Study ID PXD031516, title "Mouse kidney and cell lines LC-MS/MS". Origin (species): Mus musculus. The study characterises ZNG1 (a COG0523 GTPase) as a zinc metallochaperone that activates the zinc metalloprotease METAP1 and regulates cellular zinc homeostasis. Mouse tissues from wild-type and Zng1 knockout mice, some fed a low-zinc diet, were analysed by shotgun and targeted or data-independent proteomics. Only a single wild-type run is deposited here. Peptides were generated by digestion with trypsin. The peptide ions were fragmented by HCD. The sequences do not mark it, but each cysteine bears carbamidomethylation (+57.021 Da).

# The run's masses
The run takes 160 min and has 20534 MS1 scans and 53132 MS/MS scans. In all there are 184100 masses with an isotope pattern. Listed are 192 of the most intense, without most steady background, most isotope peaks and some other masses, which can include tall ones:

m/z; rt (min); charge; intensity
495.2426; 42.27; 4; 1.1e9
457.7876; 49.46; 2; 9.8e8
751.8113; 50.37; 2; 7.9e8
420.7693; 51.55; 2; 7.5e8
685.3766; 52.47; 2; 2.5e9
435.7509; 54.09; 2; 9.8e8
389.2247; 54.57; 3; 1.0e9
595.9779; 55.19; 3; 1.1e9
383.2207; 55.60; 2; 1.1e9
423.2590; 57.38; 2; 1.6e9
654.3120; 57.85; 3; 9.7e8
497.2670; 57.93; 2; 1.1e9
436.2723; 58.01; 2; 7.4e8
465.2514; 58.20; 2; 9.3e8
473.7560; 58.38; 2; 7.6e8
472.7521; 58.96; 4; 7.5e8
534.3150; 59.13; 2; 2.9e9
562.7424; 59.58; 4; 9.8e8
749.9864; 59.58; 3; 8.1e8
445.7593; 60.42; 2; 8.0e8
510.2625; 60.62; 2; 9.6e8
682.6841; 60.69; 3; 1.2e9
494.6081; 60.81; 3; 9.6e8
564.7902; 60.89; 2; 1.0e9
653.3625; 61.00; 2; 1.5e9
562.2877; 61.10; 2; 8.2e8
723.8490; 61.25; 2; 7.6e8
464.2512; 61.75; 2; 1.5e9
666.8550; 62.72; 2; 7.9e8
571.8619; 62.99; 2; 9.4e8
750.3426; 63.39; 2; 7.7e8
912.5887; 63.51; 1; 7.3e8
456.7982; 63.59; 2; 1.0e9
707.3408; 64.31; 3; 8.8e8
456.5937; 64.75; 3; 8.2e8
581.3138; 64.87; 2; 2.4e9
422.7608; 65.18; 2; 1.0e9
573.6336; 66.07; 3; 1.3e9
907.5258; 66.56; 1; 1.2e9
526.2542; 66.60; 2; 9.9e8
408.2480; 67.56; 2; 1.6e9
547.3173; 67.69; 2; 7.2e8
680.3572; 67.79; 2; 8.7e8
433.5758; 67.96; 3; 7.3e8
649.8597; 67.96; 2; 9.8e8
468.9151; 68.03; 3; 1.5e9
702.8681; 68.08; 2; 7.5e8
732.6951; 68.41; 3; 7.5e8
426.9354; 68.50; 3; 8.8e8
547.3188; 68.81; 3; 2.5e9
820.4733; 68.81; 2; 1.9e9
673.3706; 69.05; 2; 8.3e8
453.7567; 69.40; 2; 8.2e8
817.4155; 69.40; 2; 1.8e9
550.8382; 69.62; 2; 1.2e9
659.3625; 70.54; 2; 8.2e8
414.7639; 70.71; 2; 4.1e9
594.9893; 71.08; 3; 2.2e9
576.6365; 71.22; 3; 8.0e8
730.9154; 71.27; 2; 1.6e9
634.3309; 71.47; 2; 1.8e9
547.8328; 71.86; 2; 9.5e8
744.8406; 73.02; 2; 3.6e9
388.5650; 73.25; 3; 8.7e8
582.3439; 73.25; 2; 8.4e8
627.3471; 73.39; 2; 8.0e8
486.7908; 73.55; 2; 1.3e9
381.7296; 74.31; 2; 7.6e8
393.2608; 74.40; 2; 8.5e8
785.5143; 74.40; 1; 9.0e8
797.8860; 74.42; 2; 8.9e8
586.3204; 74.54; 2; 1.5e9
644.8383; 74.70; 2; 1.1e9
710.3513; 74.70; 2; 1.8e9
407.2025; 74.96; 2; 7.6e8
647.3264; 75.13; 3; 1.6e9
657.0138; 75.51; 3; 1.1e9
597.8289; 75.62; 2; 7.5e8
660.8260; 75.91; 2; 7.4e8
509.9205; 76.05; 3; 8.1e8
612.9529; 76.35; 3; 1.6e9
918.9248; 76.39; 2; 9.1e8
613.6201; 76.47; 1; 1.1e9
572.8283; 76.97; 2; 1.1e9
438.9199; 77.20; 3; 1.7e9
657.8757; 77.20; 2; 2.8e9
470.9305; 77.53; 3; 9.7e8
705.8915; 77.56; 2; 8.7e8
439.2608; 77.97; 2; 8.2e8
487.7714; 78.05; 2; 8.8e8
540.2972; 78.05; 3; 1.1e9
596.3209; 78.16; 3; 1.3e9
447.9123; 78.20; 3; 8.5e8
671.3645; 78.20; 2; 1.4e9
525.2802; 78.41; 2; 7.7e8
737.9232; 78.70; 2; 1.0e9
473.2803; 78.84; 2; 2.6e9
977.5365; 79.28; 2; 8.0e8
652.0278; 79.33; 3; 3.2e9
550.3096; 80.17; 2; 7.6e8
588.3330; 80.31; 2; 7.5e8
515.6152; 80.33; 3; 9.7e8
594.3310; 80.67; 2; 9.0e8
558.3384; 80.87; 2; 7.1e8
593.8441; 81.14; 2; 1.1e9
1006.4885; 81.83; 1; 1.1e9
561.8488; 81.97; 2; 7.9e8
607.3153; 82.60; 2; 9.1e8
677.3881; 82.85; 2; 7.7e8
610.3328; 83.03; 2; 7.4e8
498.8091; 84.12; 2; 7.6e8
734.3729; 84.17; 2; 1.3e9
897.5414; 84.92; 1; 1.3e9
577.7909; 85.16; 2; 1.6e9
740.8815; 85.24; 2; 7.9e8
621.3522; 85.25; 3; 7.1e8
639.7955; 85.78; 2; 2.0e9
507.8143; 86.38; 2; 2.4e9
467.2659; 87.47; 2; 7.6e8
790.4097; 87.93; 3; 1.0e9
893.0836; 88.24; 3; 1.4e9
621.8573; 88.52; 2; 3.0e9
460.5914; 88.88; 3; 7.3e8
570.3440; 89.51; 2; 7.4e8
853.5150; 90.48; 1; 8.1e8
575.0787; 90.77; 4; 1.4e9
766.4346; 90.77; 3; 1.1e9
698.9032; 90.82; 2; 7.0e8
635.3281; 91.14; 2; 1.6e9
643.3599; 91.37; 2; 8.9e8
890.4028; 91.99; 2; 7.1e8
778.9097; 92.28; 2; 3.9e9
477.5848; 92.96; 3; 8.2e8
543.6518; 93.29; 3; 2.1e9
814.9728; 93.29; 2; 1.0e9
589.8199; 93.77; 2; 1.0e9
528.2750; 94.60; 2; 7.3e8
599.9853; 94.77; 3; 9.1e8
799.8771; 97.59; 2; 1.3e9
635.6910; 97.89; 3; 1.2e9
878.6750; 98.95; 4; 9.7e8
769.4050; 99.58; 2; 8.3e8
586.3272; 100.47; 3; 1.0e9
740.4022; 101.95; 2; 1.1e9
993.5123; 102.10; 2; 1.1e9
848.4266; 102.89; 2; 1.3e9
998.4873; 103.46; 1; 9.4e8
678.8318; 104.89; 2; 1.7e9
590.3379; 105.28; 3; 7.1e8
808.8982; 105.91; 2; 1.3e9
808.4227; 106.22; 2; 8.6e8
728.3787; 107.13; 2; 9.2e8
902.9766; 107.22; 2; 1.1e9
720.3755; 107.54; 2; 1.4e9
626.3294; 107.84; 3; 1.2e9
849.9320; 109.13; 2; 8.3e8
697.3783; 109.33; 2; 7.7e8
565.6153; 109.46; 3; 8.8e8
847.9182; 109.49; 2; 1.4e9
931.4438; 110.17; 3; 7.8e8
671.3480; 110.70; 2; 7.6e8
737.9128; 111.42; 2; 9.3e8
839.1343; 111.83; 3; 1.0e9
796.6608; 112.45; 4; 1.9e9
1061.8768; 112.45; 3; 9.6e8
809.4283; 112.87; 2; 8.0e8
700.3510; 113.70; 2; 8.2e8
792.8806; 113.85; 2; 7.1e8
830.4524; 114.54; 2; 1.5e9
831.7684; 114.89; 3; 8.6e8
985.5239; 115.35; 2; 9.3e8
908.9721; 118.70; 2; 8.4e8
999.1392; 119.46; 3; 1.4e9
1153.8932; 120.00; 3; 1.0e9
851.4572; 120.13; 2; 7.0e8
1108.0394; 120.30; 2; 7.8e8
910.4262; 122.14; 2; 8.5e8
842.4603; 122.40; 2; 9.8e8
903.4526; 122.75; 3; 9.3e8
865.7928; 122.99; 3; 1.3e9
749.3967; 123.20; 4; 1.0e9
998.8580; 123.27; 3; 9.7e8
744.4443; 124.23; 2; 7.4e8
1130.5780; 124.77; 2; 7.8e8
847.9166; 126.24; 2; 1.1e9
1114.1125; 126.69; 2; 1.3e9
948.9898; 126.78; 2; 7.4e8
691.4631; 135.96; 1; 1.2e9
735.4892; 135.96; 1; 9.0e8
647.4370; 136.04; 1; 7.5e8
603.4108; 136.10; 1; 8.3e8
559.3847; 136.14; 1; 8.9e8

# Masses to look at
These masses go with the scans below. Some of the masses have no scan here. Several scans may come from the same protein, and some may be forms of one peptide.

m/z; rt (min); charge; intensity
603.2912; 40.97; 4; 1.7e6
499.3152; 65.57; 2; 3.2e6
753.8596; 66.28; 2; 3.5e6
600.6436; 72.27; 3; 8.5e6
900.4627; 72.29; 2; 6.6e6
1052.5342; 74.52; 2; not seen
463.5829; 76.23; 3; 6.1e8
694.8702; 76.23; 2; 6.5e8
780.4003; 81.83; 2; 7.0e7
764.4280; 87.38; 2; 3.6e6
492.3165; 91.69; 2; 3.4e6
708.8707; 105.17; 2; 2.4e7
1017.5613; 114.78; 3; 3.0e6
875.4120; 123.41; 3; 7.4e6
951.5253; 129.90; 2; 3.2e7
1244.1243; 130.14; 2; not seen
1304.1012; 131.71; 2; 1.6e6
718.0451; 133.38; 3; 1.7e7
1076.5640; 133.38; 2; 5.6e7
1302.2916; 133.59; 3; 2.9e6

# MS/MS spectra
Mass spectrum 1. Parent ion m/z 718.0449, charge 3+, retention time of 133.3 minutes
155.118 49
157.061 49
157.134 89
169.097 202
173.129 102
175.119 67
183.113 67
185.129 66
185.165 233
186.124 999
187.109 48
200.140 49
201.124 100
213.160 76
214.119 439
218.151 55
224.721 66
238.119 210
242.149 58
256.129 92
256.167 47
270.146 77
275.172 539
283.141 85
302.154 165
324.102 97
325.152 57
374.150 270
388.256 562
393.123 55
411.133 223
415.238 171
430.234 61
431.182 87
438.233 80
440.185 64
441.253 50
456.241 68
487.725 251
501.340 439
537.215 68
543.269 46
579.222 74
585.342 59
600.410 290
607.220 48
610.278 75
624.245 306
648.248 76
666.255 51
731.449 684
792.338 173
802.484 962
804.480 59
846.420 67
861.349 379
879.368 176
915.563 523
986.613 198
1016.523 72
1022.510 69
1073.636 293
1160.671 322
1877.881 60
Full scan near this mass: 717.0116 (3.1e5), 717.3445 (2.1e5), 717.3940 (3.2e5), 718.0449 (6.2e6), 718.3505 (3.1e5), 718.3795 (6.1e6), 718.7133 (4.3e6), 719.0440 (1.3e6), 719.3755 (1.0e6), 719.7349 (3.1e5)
Best candidate: NVCYSPASISSALAMVLLGAK, 99%
Source protein: Leukocyte elastase inhibitor (Serpinb9, O08797)
Annotated peaks: 186.12 [a_2] | 802.48 [y_8] | 731.45 [y_7] | 388.26 [y_4] | 275.17 [y_3] | 915.56 [y_9] | 501.34 [y_5] | 214.12 [b_2] | 861.35 [b_8-H2O] | 1160.67 [y_12] | 624.25 [b_5] | 1073.64 [y_11] | 600.41 [y_6] | 374.15 [b_3] | 185.17 [VL-CO internal] | 411.13 [CYS internal] | 238.12 [SPA-H2O internal] | 169.10 [PA internal] | 986.61 [y_10] | 879.37 [b_8] | 792.34 [b_7] | 415.24 [LAMV internal] | 302.15 [AMV internal] | 201.12 [y_2-NH3] | 324.10 [CY internal] | 256.13 [SPA internal] | 157.13 [AL-CO internal] | 213.16 [VL internal] | 537.22 [b_4] | 185.13 [AL internal] | 242.15 [LGA internal] | 218.15 [y_2] | 393.12 [CYS-H2O internal] | 200.14 [y_2-H2O] | 607.22 [b_5-NH3] | 256.17 [ALA internal]

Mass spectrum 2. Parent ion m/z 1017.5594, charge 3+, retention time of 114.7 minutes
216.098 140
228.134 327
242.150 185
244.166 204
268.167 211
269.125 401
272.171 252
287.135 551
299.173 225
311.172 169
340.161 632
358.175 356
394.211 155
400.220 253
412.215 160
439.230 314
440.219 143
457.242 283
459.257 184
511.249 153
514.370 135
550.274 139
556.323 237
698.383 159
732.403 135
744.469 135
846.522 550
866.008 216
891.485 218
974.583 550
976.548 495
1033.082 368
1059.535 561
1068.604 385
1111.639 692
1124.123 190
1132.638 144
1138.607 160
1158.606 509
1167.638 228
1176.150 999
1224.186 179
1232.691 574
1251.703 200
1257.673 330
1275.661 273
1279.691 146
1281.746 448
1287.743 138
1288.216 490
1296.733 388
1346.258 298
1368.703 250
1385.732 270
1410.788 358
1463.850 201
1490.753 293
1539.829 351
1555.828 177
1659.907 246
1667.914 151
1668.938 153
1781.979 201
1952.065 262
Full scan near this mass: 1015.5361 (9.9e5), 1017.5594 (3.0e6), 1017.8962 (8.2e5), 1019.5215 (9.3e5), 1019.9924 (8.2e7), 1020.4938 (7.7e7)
Best candidate: GQTAVQISQALGLNKEEGIHQGFQLLLR with an M+2 precursor, 99%
Source protein: Leukocyte elastase inhibitor (Serpinb9, O08797)
Annotated peaks: 1176.15 [y_21²⁺] | 1111.64 [y_9] | 340.16 [b_4-H2O] | 1232.69 [y_22²⁺] | 287.14 [b_3] | 846.52 [y_7] | 974.58 [y_8] | 976.55 [y_17²⁺] | 1288.22 [y_23-NH3²⁺] | 1281.75 [y_11] | 269.13 [b_3-H2O] | 1296.73 [y_23²⁺] | 1068.60 [y_19²⁺] | 1033.08 [y_18²⁺] | 1410.79 [y_12] | 358.18 [b_4] | 1539.83 [y_13] | 228.13 [VQ internal] | 439.23 [b_5-H2O] | 1346.26 [y_24²⁺] | 457.24 [b_5] | 1952.07 [y_17] | 400.22 [QTAV internal] | 556.32 [y_9²⁺] | 1167.64 [y_21-NH3²⁺] | 299.17 [AVQ internal] | 891.49 [y_15²⁺] | 1781.98 [y_15] | 1124.12 [y_20-NH3²⁺] | 242.15 [QI internal] | 1224.19 [y_22-NH3²⁺] | 698.38 [b_7] | 1667.91 [y_14] | 1132.64 [y_20²⁺] | 440.22 [b_5-NH3] | 216.10 [SQ internal] | 514.37 [y_4]

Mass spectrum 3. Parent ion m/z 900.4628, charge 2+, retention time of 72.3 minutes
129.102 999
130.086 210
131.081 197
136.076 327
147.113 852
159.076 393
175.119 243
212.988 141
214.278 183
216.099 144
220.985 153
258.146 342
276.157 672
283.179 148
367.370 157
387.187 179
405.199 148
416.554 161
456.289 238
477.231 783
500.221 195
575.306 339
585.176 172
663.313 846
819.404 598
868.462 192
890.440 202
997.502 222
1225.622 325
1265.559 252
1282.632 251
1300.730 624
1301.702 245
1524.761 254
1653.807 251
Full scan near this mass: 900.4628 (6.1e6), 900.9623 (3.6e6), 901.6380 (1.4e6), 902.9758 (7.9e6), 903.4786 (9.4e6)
Best candidate: RENLGVAQEIDGLEEK, 90%
Source protein: Coiled-coil domain-containing protein 167 (Ccdc167, Q9D162)
Annotated peaks: 129.10 [y_1-H2O] | 147.11 [y_1] | 276.16 [y_2] | 258.15 [y_2-H2O] | 575.31 [y_5] | 1225.62 [b_11] | 1524.76 [b_14] | 1282.63 [b_12] | 1653.81 [b_15] | 997.50 [b_9] | 130.09 [y_1-NH3] | 868.46 [b_8] | 387.19 [y_3-H2O] | 405.20 [y_3]
Likely also present: SAVDYNTCAGVWSQDK [z=2] - 159.08 [b_2] | 477.23 [y_4] | 663.31 [y_5] | 819.40 [y_7] | 890.44 [y_8] | 1265.56 [y_11]

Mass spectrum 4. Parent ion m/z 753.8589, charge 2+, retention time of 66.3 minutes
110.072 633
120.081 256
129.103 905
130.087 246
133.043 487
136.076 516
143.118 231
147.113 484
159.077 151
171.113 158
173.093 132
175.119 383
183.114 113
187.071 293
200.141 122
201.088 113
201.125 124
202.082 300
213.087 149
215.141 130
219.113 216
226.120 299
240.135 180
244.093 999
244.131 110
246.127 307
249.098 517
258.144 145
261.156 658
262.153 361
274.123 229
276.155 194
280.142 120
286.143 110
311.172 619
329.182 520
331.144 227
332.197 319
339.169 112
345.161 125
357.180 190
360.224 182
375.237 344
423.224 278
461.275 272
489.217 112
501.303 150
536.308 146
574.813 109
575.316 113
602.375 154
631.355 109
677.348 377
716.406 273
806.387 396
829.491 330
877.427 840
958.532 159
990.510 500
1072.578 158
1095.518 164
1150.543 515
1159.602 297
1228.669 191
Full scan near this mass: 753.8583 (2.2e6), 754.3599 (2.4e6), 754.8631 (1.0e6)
Best candidate: ADGLCLAESETVNK, 99%
Source protein: Ankyrin repeat and LEM domain-containing protein 2 (Ankle2, Q6P1H6)
Annotated peaks: 244.09 [b_3] | 129.10 [y_1-H2O] | 877.43 [y_8] | 261.16 [y_2] | 329.18 [a_4] | 1150.54 [y_10] | 990.51 [y_9] | 133.04 [imm(C(cam))] | 147.11 [y_1] | 806.39 [y_7] | 677.35 [y_6] | 187.07 [b_2] | 461.28 [y_4] | 130.09 [y_1-NH3] | 331.14 [GLC internal] | 357.18 [b_4] | 360.22 [y_3] | 159.08 [a_2] | 345.16 [CLA internal] | 339.17 [b_4-H2O] | 244.13 [y_2-NH3]

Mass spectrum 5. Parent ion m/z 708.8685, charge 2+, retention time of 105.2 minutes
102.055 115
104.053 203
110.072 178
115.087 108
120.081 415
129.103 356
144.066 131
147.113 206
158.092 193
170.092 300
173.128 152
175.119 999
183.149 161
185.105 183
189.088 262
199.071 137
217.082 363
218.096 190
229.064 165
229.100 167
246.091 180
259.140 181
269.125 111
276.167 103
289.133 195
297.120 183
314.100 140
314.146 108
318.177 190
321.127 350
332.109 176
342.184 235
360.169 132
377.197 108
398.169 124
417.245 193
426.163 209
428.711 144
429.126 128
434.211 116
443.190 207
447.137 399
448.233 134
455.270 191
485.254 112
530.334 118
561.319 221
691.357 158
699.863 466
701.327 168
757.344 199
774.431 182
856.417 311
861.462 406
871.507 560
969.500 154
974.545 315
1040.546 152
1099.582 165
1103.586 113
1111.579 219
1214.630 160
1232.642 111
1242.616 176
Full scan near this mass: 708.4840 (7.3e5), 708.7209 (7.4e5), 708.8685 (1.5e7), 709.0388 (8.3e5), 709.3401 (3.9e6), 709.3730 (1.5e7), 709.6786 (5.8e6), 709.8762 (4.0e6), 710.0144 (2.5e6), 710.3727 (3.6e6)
Best candidate: [Formyl]-REELSNVLAAMR, 80%
Source protein: Large ribosomal subunit protein eL36 (Rpl36, P47964), if the peptide is right
Annotated peaks: 175.12 [y_1] | 699.86 [prec-H2O²⁺] | 861.46 [y_8] | 974.55 [y_9] | 856.42 [b_7] | 561.32 [y_5] | 1111.58 [b_10] | 426.16 [b_3-NH3] | 443.19 [b_3] | 104.05 [imm(M)] | 757.34 [b_6] | 289.13 [y_2-NH3] | 158.09 [y_1-NH3] | 185.11 [b_1] | 297.12 [b_2-NH3] | 774.43 [y_7] | 1242.62 [b_11] | 1214.63 [y_11-H2O] | 969.50 [b_8] | 1040.55 [b_9] | 428.71 [b_7²⁺] | 448.23 [y_4] | 360.17 [y_3-NH3] | 102.06 [imm(E)] | 1103.59 [y_10] | 485.25 [b_8²⁺] | 1232.64 [y_11] | 377.20 [y_3] | 314.15 [b_2]

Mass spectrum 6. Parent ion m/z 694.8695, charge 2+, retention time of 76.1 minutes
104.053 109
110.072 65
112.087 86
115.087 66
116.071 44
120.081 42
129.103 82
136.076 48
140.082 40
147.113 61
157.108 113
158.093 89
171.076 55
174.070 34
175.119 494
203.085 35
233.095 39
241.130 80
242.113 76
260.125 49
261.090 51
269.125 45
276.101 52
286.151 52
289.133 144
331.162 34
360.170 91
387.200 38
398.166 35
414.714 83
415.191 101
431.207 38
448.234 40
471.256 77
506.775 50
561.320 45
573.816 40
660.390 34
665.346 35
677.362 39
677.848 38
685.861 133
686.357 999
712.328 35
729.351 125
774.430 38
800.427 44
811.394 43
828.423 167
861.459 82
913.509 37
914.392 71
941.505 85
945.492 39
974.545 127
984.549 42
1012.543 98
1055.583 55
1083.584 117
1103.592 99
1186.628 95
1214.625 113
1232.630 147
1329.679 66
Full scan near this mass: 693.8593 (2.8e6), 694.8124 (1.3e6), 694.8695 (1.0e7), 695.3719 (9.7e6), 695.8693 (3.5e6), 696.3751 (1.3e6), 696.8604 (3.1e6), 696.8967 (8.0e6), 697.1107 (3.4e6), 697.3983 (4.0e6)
Best candidate: REELSNVLAAMR, 99%
Source protein: Large ribosomal subunit protein eL36 (Rpl36, P47964)
Annotated peaks: 686.36 [prec-NH3²⁺] | 175.12 [y_1] | 828.42 [b_7] | 1232.63 [y_11] | 289.13 [y_2-NH3] | 685.86 [prec-H2O²⁺] | 974.55 [y_9] | 729.35 [b_6] | 1083.58 [b_10] | 1214.63 [b_11] | 157.11 [y_1-H2O] | 104.05 [imm(M)] | 415.19 [b_3] | 1103.59 [y_10] | 1012.54 [b_9] | 1186.63 [a_11] | 360.17 [y_3-NH3] | 158.09 [y_1-NH3] | 112.09 [imm(R-NH3)] | 941.51 [b_8] | 414.71 [b_7²⁺] | 861.46 [y_8] | 471.26 [b_8²⁺] | 1055.58 [a_10] | 286.15 [b_2] | 506.78 [b_9²⁺] | 269.13 [b_2-NH3] | 561.32 [y_5] | 800.43 [a_7] | 811.39 [b_7-NH3] | 984.55 [a_9] | 448.23 [y_4] | 431.21 [y_4-NH3] | 387.20 [a_3] | 774.43 [y_7] | 913.51 [a_8] | 712.33 [b_6-NH3] | 398.17 [b_3-NH3] | 203.09 [AM internal] | 660.39 [y_6]

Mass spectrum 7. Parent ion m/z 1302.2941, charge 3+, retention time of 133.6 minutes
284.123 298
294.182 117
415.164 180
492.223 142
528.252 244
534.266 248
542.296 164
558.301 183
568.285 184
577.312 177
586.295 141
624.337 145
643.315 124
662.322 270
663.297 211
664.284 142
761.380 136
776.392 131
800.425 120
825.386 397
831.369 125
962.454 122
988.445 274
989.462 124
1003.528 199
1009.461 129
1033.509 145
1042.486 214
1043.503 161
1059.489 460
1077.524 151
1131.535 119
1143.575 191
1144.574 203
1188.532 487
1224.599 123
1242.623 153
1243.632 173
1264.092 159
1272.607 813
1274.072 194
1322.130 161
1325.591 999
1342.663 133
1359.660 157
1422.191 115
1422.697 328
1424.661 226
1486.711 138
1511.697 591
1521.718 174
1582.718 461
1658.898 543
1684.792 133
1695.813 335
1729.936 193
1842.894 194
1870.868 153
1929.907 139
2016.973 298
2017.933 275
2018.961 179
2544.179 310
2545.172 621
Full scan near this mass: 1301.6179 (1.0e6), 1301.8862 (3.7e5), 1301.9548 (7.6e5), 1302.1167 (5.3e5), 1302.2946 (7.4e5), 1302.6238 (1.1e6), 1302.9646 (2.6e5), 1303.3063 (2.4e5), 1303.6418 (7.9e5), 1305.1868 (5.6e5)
Best candidate: LTGAGWGGCTVSLVPADMLSSFLASVHEAYYQGNTSR with an M+2 precursor, 99%
Source protein: N-acetylgalactosamine kinase (Galk2, Q68FH4)
Annotated peaks: 1325.59 [y_11] | 1272.61 [y_23²⁺] | 2545.17 [y_23 M+1] | 1511.70 [y_13] | 1188.53 [y_10] | 1582.72 [y_14] | 1059.49 [y_9] | 825.39 [y_7] | 1695.81 [y_15] | 1422.70 [b_28²⁺] | 2544.18 [y_23] | 284.12 [PAD internal] | 2016.97 [y_18] | 988.45 [y_8] | 662.32 [y_6] | 534.27 [y_5] | 528.25 [PADML internal] | 1424.66 [y_12] | 1042.49 [b_11-H2O] | 663.30 [y_11²⁺] | 1842.89 [y_16] | 568.29 [b_6-H2O] | 558.30 [a_6] | 415.16 [PADM internal] | 1322.13 [y_24²⁺] | 1264.09 [y_23-NH3²⁺] | 1359.66 [b_14] | 586.30 [b_6] | 1929.91 [y_17] | 643.32 [b_7] | 1422.19 [y_26²⁺]

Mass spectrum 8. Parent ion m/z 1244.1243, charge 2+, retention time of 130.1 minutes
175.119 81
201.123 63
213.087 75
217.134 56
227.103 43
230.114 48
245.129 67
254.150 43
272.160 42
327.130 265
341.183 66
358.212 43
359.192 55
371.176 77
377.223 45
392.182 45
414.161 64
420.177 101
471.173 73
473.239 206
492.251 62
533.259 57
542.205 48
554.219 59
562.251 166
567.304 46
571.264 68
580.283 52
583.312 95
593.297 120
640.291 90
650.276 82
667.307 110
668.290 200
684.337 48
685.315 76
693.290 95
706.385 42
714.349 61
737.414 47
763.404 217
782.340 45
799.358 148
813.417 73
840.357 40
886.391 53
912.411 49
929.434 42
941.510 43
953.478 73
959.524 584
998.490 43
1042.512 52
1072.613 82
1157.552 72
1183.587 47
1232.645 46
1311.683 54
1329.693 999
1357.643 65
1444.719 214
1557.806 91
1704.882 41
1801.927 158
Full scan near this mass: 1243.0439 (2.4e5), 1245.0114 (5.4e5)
Best candidate: TGLSPDNPFLDPCLPVGLTDMVK with an M+1 precursor, 99%
Source protein: Ectonucleoside triphosphate diphosphohydrolase 7 (Entpd7, Q3TCT4)
Annotated peaks: 1329.69 [y_12] | 959.52 [y_9] | 327.13 [PDN internal] | 763.40 [y_7] | 1444.72 [y_13] | 473.24 [PFLD internal] | 668.29 [b_7-NH3] | 1801.93 [y_16] | 593.30 [y_5] | 667.31 [b_7-H2O] | 583.31 [PVGLTD internal] | 1557.81 [y_14] | 1072.61 [y_10] | 371.18 [PCL internal] | 685.32 [b_7] | 213.09 [PD internal] | 1157.55 [b_11] | 571.26 [b_6] | 245.13 [PF internal] | 341.18 [b_4-H2O] | 414.16 [SPDN internal] | 201.12 [LS internal] | 492.25 [y_4] | 714.35 [y_13-NH3²⁺] | 217.13 [PF-CO internal] | 359.19 [b_4] | 1311.68 [y_12-H2O] | 1042.51 [b_10] | 912.41 [b_9-NH3] | 684.34 [PDNPFL internal] | 1232.65 [y_11] | 377.22 [y_3] | 254.15 [b_3-H2O] | 941.51 [y_9-H2O] | 358.21 [PFL internal] | 706.39 [y_6] | 272.16 [b_3] | 929.43 [b_9] | 1704.88 [y_15]

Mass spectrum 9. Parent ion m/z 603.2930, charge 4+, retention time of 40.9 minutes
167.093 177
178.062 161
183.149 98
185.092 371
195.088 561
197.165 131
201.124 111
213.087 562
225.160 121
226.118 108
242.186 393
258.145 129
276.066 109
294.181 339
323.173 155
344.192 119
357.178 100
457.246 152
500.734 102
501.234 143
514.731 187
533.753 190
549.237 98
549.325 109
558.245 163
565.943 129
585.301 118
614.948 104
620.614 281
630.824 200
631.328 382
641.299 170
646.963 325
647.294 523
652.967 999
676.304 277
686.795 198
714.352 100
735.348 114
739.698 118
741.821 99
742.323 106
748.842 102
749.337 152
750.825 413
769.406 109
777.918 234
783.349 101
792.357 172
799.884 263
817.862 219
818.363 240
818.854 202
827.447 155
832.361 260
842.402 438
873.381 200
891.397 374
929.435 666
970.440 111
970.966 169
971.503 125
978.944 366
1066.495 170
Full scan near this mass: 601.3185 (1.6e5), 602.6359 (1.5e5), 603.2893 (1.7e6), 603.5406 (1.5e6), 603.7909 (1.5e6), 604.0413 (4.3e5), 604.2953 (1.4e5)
Best candidate: LKPDPPQHTDSQHSGAEQYFK, 99%
Source protein: Myotubularin-related protein 10 (Mtmr10, Q7TPM9)
Annotated peaks: 652.97 [y_17³⁺] | 929.44 [y_8] | 842.40 [y_7] | 242.19 [b_2] | 978.94 [y_17²⁺] | 294.18 [y_2] | 620.61 [y_16³⁺] | 676.30 [PPQHTD internal] | 818.36 [y_14²⁺ M+1] | 817.86 [y_14²⁺] | 873.38 [y_15-NH3²⁺] | 533.75 [y_9²⁺] | 641.30 [y_11²⁺] | 1066.50 [y_9] | 323.17 [PPQ internal] | 457.25 [y_3] | 749.34 [y_13²⁺] | 225.16 [b_2-NH3] | 585.30 [y_4] | 970.44 [y_17-NH3²⁺] | 714.35 [y_5]

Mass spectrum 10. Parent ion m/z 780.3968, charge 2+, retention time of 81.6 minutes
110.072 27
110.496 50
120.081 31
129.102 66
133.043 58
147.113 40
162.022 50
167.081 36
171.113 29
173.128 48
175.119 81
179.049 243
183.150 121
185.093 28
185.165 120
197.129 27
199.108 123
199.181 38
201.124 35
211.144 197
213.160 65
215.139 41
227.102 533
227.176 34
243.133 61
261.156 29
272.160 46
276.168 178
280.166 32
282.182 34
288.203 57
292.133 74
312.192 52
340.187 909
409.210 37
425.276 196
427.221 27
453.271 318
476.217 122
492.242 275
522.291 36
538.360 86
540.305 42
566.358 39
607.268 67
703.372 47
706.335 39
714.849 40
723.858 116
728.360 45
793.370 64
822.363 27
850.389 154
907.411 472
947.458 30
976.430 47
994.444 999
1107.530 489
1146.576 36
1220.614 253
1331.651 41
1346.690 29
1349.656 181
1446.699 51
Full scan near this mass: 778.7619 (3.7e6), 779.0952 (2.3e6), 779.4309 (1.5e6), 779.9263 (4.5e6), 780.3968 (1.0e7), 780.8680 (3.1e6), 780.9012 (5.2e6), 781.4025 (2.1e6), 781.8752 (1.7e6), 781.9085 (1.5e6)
Best candidate: IPELLSGGSVDSETR, 99%
Source protein: Leukocyte elastase inhibitor (Serpinb9, O08797)
Annotated peaks: 994.44 [y_10] | 340.19 [b_3] | 227.10 [PE internal] | 1107.53 [y_11] | 907.41 [y_9] | 453.27 [b_4] | 492.24 [y_4] | 1220.61 [y_12] | 211.14 [b_2] | 425.28 [a_4] | 1349.66 [y_13] | 276.17 [y_2] | 850.39 [y_8] | 199.11 [PE-CO internal] | 183.15 [a_2] | 723.86 [y_14²⁺] | 538.36 [a_5] | 175.12 [y_1] | 607.27 [y_5] | 793.37 [y_7] | 243.13 [EL internal] | 312.19 [a_3] | 1446.70 [y_14] | 173.13 [LS-CO internal] | 976.43 [y_10-H2O] | 540.31 [PELLS internal] | 215.14 [EL-CO internal] | 1331.65 [y_13-H2O] | 714.85 [y_14-H2O²⁺] | 566.36 [b_5] | 706.34 [y_6] | 199.18 [LL-CO internal] | 201.12 [LS internal] | 227.18 [LL internal]

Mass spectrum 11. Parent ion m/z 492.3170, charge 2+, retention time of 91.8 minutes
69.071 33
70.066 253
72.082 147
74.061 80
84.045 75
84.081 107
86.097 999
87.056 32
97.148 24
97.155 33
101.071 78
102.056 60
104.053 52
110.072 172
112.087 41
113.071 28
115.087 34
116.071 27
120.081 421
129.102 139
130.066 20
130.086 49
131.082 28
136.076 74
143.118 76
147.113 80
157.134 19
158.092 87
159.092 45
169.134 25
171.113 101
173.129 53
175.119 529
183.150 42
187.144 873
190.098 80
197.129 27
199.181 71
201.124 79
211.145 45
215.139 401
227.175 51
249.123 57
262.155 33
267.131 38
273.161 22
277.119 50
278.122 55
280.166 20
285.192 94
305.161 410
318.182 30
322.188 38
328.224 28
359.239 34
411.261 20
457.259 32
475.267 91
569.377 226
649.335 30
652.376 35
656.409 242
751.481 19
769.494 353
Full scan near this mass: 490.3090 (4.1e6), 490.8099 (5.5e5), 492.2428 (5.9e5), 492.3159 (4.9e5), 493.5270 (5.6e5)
Best candidate: TLLSPLLAR, 99%
Source protein: Ectonucleoside triphosphate diphosphohydrolase 7 (Entpd7, Q3TCT4)
Annotated peaks: 86.10 [imm(L/I)] | 187.14 [a_2] | 175.12 [y_1] | 215.14 [b_2] | 769.49 [y_7] | 70.07 [imm(P)] | 656.41 [y_6] | 569.38 [y_5] | 285.19 [y_5²⁺] | 158.09 [y_1-NH3] | 74.06 [a_1] | 201.12 [LS internal] | 199.18 [LL-CO internal] | 173.13 [LS-CO internal] | 227.18 [LL internal] | 211.15 [PL internal] | 183.15 [PL-CO internal] | 112.09 [imm(R-NH3)] | 359.24 [y_3] | 328.22 [b_3] | 197.13 [b_2-H2O] | 411.26 [LLSP internal] | 751.48 [y_7-H2O]

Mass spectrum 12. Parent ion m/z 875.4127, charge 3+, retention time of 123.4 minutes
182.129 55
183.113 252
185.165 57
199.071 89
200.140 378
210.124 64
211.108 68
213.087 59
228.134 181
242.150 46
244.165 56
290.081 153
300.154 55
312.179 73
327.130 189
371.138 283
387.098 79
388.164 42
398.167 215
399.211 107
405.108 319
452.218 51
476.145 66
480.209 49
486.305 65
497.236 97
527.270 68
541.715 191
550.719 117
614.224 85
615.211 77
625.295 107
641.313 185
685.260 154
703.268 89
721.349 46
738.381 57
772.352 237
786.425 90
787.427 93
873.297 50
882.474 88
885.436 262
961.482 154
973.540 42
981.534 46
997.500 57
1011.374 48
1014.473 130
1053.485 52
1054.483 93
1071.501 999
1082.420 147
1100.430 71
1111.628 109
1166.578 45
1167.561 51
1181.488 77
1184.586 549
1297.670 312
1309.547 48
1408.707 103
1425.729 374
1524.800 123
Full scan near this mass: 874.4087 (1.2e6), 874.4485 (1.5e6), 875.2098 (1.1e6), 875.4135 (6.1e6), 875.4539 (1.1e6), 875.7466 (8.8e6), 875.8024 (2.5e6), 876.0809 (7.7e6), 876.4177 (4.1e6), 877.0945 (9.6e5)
Best candidate: QVCEDAPDNAVQLLGELMNQSHR, 99%
Source protein: N-acetylgalactosamine kinase (Galk2, Q68FH4)
Annotated peaks: 1071.50 [y_9] | 1184.59 [y_10] | 200.14 [a_2] | 1425.73 [y_12] | 405.11 [CED internal] | 1297.67 [y_11] | 371.14 [b_3-NH3] | 885.44 [y_7] | 772.35 [y_6] | 398.17 [APDN internal] | 327.13 [PDN internal] | 641.31 [y_5] | 228.13 [b_2] | 685.26 [b_6-H2O] | 961.48 [y_17²⁺] | 290.08 [CE internal] | 1082.42 [b_10-H2O] | 1014.47 [y_8] | 1524.80 [y_13] | 399.21 [y_3] | 625.30 [PDNAVQ internal] | 1408.71 [y_12-NH3] | 497.24 [PDNAV internal] | 1054.48 [y_9-NH3] | 703.27 [b_6] | 614.22 [b_5-H2O] | 387.10 [CED-H2O internal] | 1181.49 [b_11-H2O] | 615.21 [b_5-NH3] | 312.18 [y_2] | 1100.43 [b_10] | 211.11 [b_2-NH3] | 527.27 [y_4] | 476.15 [CEDA internal] | 210.12 [b_2-H2O] | 213.09 [PD internal] | 300.15 [LGE internal] | 1053.49 [y_9-H2O] | 1167.56 [y_10-NH3] | 1309.55 [b_12-H2O] | 242.15 [QL internal] | 1166.58 [y_10-H2O] | 388.16 [b_3]

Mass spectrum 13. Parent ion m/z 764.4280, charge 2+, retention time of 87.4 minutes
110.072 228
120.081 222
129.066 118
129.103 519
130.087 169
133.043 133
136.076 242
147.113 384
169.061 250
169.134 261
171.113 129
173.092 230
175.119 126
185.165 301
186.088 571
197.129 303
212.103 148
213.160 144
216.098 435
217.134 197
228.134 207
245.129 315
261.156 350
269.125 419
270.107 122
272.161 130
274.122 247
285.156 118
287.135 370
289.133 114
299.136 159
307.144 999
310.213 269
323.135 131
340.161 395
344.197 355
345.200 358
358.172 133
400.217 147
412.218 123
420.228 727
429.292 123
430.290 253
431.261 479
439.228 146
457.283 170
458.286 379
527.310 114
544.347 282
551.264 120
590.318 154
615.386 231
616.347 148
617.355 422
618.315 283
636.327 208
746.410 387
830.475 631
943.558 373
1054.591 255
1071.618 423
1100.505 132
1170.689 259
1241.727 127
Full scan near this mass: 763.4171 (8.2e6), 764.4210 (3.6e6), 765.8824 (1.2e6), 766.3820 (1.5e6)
Best candidate: GQTAVQISQALGLNK, 99%
Source protein: Leukocyte elastase inhibitor (Serpinb9, O08797)
Annotated peaks: 830.48 [y_8] | 186.09 [b_2] | 129.10 [y_1-H2O] | 431.26 [y_4] | 1071.62 [y_10] | 269.13 [b_3-H2O] | 340.16 [b_4-H2O] | 147.11 [y_1] | 943.56 [y_9] | 287.14 [b_3] | 261.16 [y_2] | 544.35 [y_5] | 1170.69 [y_11] | 1054.59 [y_10-NH3] | 169.06 [b_2-NH3] | 615.39 [y_6] | 130.09 [y_1-NH3] | 400.22 [QTAV internal] | 439.23 [b_5-H2O] | 358.17 [b_4] | 272.16 [TAV internal] | 1241.73 [y_12] | 270.11 [b_3-NH3] | 285.16 [GLN internal]

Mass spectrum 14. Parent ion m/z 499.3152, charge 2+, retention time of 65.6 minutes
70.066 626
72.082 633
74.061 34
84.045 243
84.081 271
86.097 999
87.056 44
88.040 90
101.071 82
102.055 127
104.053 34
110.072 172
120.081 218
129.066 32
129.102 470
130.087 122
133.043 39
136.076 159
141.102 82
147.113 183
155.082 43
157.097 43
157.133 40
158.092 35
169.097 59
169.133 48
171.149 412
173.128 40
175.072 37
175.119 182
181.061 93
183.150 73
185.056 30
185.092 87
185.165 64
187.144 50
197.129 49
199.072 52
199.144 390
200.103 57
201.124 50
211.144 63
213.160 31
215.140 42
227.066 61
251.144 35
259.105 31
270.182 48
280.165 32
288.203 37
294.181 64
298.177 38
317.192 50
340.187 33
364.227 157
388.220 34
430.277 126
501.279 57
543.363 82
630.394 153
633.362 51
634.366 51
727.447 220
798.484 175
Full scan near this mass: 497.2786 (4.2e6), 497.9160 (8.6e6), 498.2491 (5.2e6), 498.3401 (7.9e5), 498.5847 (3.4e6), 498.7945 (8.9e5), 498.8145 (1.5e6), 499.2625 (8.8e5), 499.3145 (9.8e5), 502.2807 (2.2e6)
Best candidate: VVAPSIIAAR with an M+1 precursor, 90%
Annotated peaks: 86.10 [imm(L/I)] | 72.08 [imm(V)] | 70.07 [imm(P)] | 171.15 [a_2] | 199.14 [b_2] | 727.45 [y_7] | 175.12 [y_1] | 798.48 [y_8] | 364.23 [y_7²⁺] | 630.39 [y_6] | 430.28 [y_4] | 185.09 [PS internal] | 141.10 [AP-CO internal] | 543.36 [y_5] | 169.10 [AP internal] | 201.12 [SI internal] | 317.19 [y_3] | 270.18 [b_3] | 157.10 [PS-CO internal] | 173.13 [SI-CO internal] | 298.18 [PSI internal] | 158.09 [y_1-NH3] | 280.17 [PSI-H2O internal]

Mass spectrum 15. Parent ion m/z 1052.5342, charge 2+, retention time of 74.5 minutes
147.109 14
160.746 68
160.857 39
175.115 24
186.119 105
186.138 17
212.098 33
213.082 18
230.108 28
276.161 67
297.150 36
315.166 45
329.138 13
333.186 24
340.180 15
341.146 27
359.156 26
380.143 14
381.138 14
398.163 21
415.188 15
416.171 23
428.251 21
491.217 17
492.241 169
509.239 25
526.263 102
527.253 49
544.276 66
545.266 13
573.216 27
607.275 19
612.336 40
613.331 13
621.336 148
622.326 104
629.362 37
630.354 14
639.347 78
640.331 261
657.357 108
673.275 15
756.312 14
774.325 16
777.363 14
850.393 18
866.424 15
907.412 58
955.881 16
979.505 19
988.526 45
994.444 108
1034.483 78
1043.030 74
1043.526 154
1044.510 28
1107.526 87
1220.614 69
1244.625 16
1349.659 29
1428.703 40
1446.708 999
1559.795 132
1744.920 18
Best candidate: QTEGKIPELLSGGSVDSETR with an M+1 precursor, 99%
Source protein: Leukocyte elastase inhibitor (Serpinb9, O08797)
Annotated peaks: 1446.71 [y_14] | 640.33 [b_6-NH3] | 492.24 [y_4] | 1043.53 [prec-NH3²⁺] | 1559.80 [y_15] | 994.44 [y_10] | 657.36 [b_6] | 526.26 [b_5-H2O] | 1107.53 [y_11] | 639.35 [b_6-H2O] | 1043.03 [prec-H2O²⁺] | 1220.61 [y_12] | 544.28 [b_5] | 907.41 [y_9] | 527.25 [b_5-NH3] | 315.17 [EGK internal] | 1428.70 [y_14-H2O] | 629.36 [a_6] | 1349.66 [y_13] | 341.15 [b_3-H2O] | 359.16 [b_3] | 398.16 [b_4-H2O] | 428.25 [EGKI internal] | 979.51 [b_9-NH3] | 607.28 [y_5] | 1744.92 [y_17] | 850.39 [y_8] | 866.42 [b_8-NH3] | 545.27 [y_11-H2O²⁺]

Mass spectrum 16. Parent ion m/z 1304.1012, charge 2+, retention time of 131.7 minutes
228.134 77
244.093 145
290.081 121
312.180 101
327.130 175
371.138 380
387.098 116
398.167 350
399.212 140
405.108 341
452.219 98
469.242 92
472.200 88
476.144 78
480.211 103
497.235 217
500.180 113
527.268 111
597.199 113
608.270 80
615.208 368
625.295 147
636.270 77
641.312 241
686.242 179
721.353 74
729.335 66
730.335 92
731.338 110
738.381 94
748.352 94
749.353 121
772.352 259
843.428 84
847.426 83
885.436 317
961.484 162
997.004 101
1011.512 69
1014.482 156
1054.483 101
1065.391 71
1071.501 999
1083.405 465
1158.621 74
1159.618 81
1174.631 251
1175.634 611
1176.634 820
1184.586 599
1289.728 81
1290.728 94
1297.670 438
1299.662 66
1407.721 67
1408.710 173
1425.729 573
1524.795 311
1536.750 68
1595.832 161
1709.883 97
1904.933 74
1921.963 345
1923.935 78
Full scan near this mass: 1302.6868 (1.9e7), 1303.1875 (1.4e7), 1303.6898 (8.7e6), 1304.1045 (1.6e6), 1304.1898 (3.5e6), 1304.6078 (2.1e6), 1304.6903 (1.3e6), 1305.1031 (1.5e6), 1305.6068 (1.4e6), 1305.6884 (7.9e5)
Relative to scan 12, this peptide measures about 17.03 Da lighter. Shared peaks include scan 12's y_7, y_8, y_9, y_10, y_11, y_12, y_13 and y_17²⁺. Moved by the same mass: scan 12's b_3 to 371.14, b_6 to 686.24, b_10 to 1083.41.
Best candidate: [Gln->pyro-Glu]-QVCEDAPDNAVQLLGELMNQSHR, 99%
Source protein: N-acetylgalactosamine kinase (Galk2, Q68FH4)
Annotated peaks: 1071.50 [y_9] | 1184.59 [y_10] | 1425.73 [y_12] | 1083.41 [b_10] | 1297.67 [y_11] | 371.14 [b_3] | 615.21 [b_5] | 398.17 [APDN internal] | 1921.96 [y_17] | 405.11 [CED internal] | 885.44 [y_7] | 1524.80 [y_13] | 772.35 [y_6] | 641.31 [y_5] | 497.24 [PDNAV internal] | 686.24 [b_6] | 327.13 [PDN internal] | 1408.71 [y_12-NH3] | 961.48 [y_17²⁺] | 1595.83 [y_14] | 1014.48 [y_8] | 625.30 [PDNAVQ internal] | 399.21 [y_3] | 290.08 [CE internal] | 387.10 [CED-H2O internal] | 597.20 [b_5-H2O] | 500.18 [b_4] | 527.27 [y_4] | 1054.48 [y_9-NH3] | 312.18 [y_2] | 997.00 [y_18²⁺] | 1709.88 [y_15] | 476.14 [CEDA internal] | 228.13 [VQ internal] | 1904.93 [y_17-NH3] | 1065.39 [b_10-H2O] | 1407.72 [y_12-H2O]

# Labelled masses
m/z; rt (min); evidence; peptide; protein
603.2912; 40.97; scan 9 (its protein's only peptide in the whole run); LKPDPPQHTDSQHSGAEQYFK; Mtmr10 (rests on one peptide)
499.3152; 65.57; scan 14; VVAPSIIAAR with an M+1 precursor; -
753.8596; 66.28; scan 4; ADGLCLAESETVNK; Ankle2
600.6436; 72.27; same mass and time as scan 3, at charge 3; RENLGVAQEIDGLEEK; Ccdc167
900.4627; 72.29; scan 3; RENLGVAQEIDGLEEK; Ccdc167
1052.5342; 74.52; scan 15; QTEGKIPELLSGGSVDSETR with an M+1 precursor; Serpinb9
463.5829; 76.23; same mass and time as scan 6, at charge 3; REELSNVLAAMR; Rpl36
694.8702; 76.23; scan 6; REELSNVLAAMR; Rpl36
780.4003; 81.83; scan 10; IPELLSGGSVDSETR; Serpinb9
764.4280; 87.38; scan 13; GQTAVQISQALGLNK; Serpinb9
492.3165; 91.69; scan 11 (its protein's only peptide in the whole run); TLLSPLLAR; Entpd7 (rests on one peptide)
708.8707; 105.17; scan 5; [Formyl]-REELSNVLAAMR (uncertain); Rpl36, if the peptide is right
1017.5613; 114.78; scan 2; GQTAVQISQALGLNKEEGIHQGFQLLLR with an M+2 precursor; Serpinb9
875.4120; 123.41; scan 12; QVCEDAPDNAVQLLGELMNQSHR; Galk2
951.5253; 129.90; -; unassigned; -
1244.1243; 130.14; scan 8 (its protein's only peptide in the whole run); TGLSPDNPFLDPCLPVGLTDMVK with an M+1 precursor; Entpd7 (rests on one peptide)
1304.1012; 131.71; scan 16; [Gln->pyro-Glu]-QVCEDAPDNAVQLLGELMNQSHR; Galk2
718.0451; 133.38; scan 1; NVCYSPASISSALAMVLLGAK; Serpinb9
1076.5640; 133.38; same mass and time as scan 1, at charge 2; NVCYSPASISSALAMVLLGAK; Serpinb9
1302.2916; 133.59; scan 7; LTGAGWGGCTVSLVPADMLSSFLASVHEAYYQGNTSR with an M+2 precursor; Galk2

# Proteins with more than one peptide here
- Scans 1, 2, 10, 13 and 15: 5 peptides of Leukocyte elastase inhibitor (Serpinb9, O08797). These scans cover residues 27-75 and 139-158 of its 374 residues.
- Scans 7, 12 and 16: 2 peptides of N-acetylgalactosamine kinase (Galk2, Q68FH4). These scans cover residues 347-369 and 399-435 of its 458 residues.
- Scans 8 and 11: 2 peptides of Ectonucleoside triphosphate diphosphohydrolase 7 (Entpd7, Q3TCT4). These scans cover residues 343-365 and 384-392 of its 606 residues.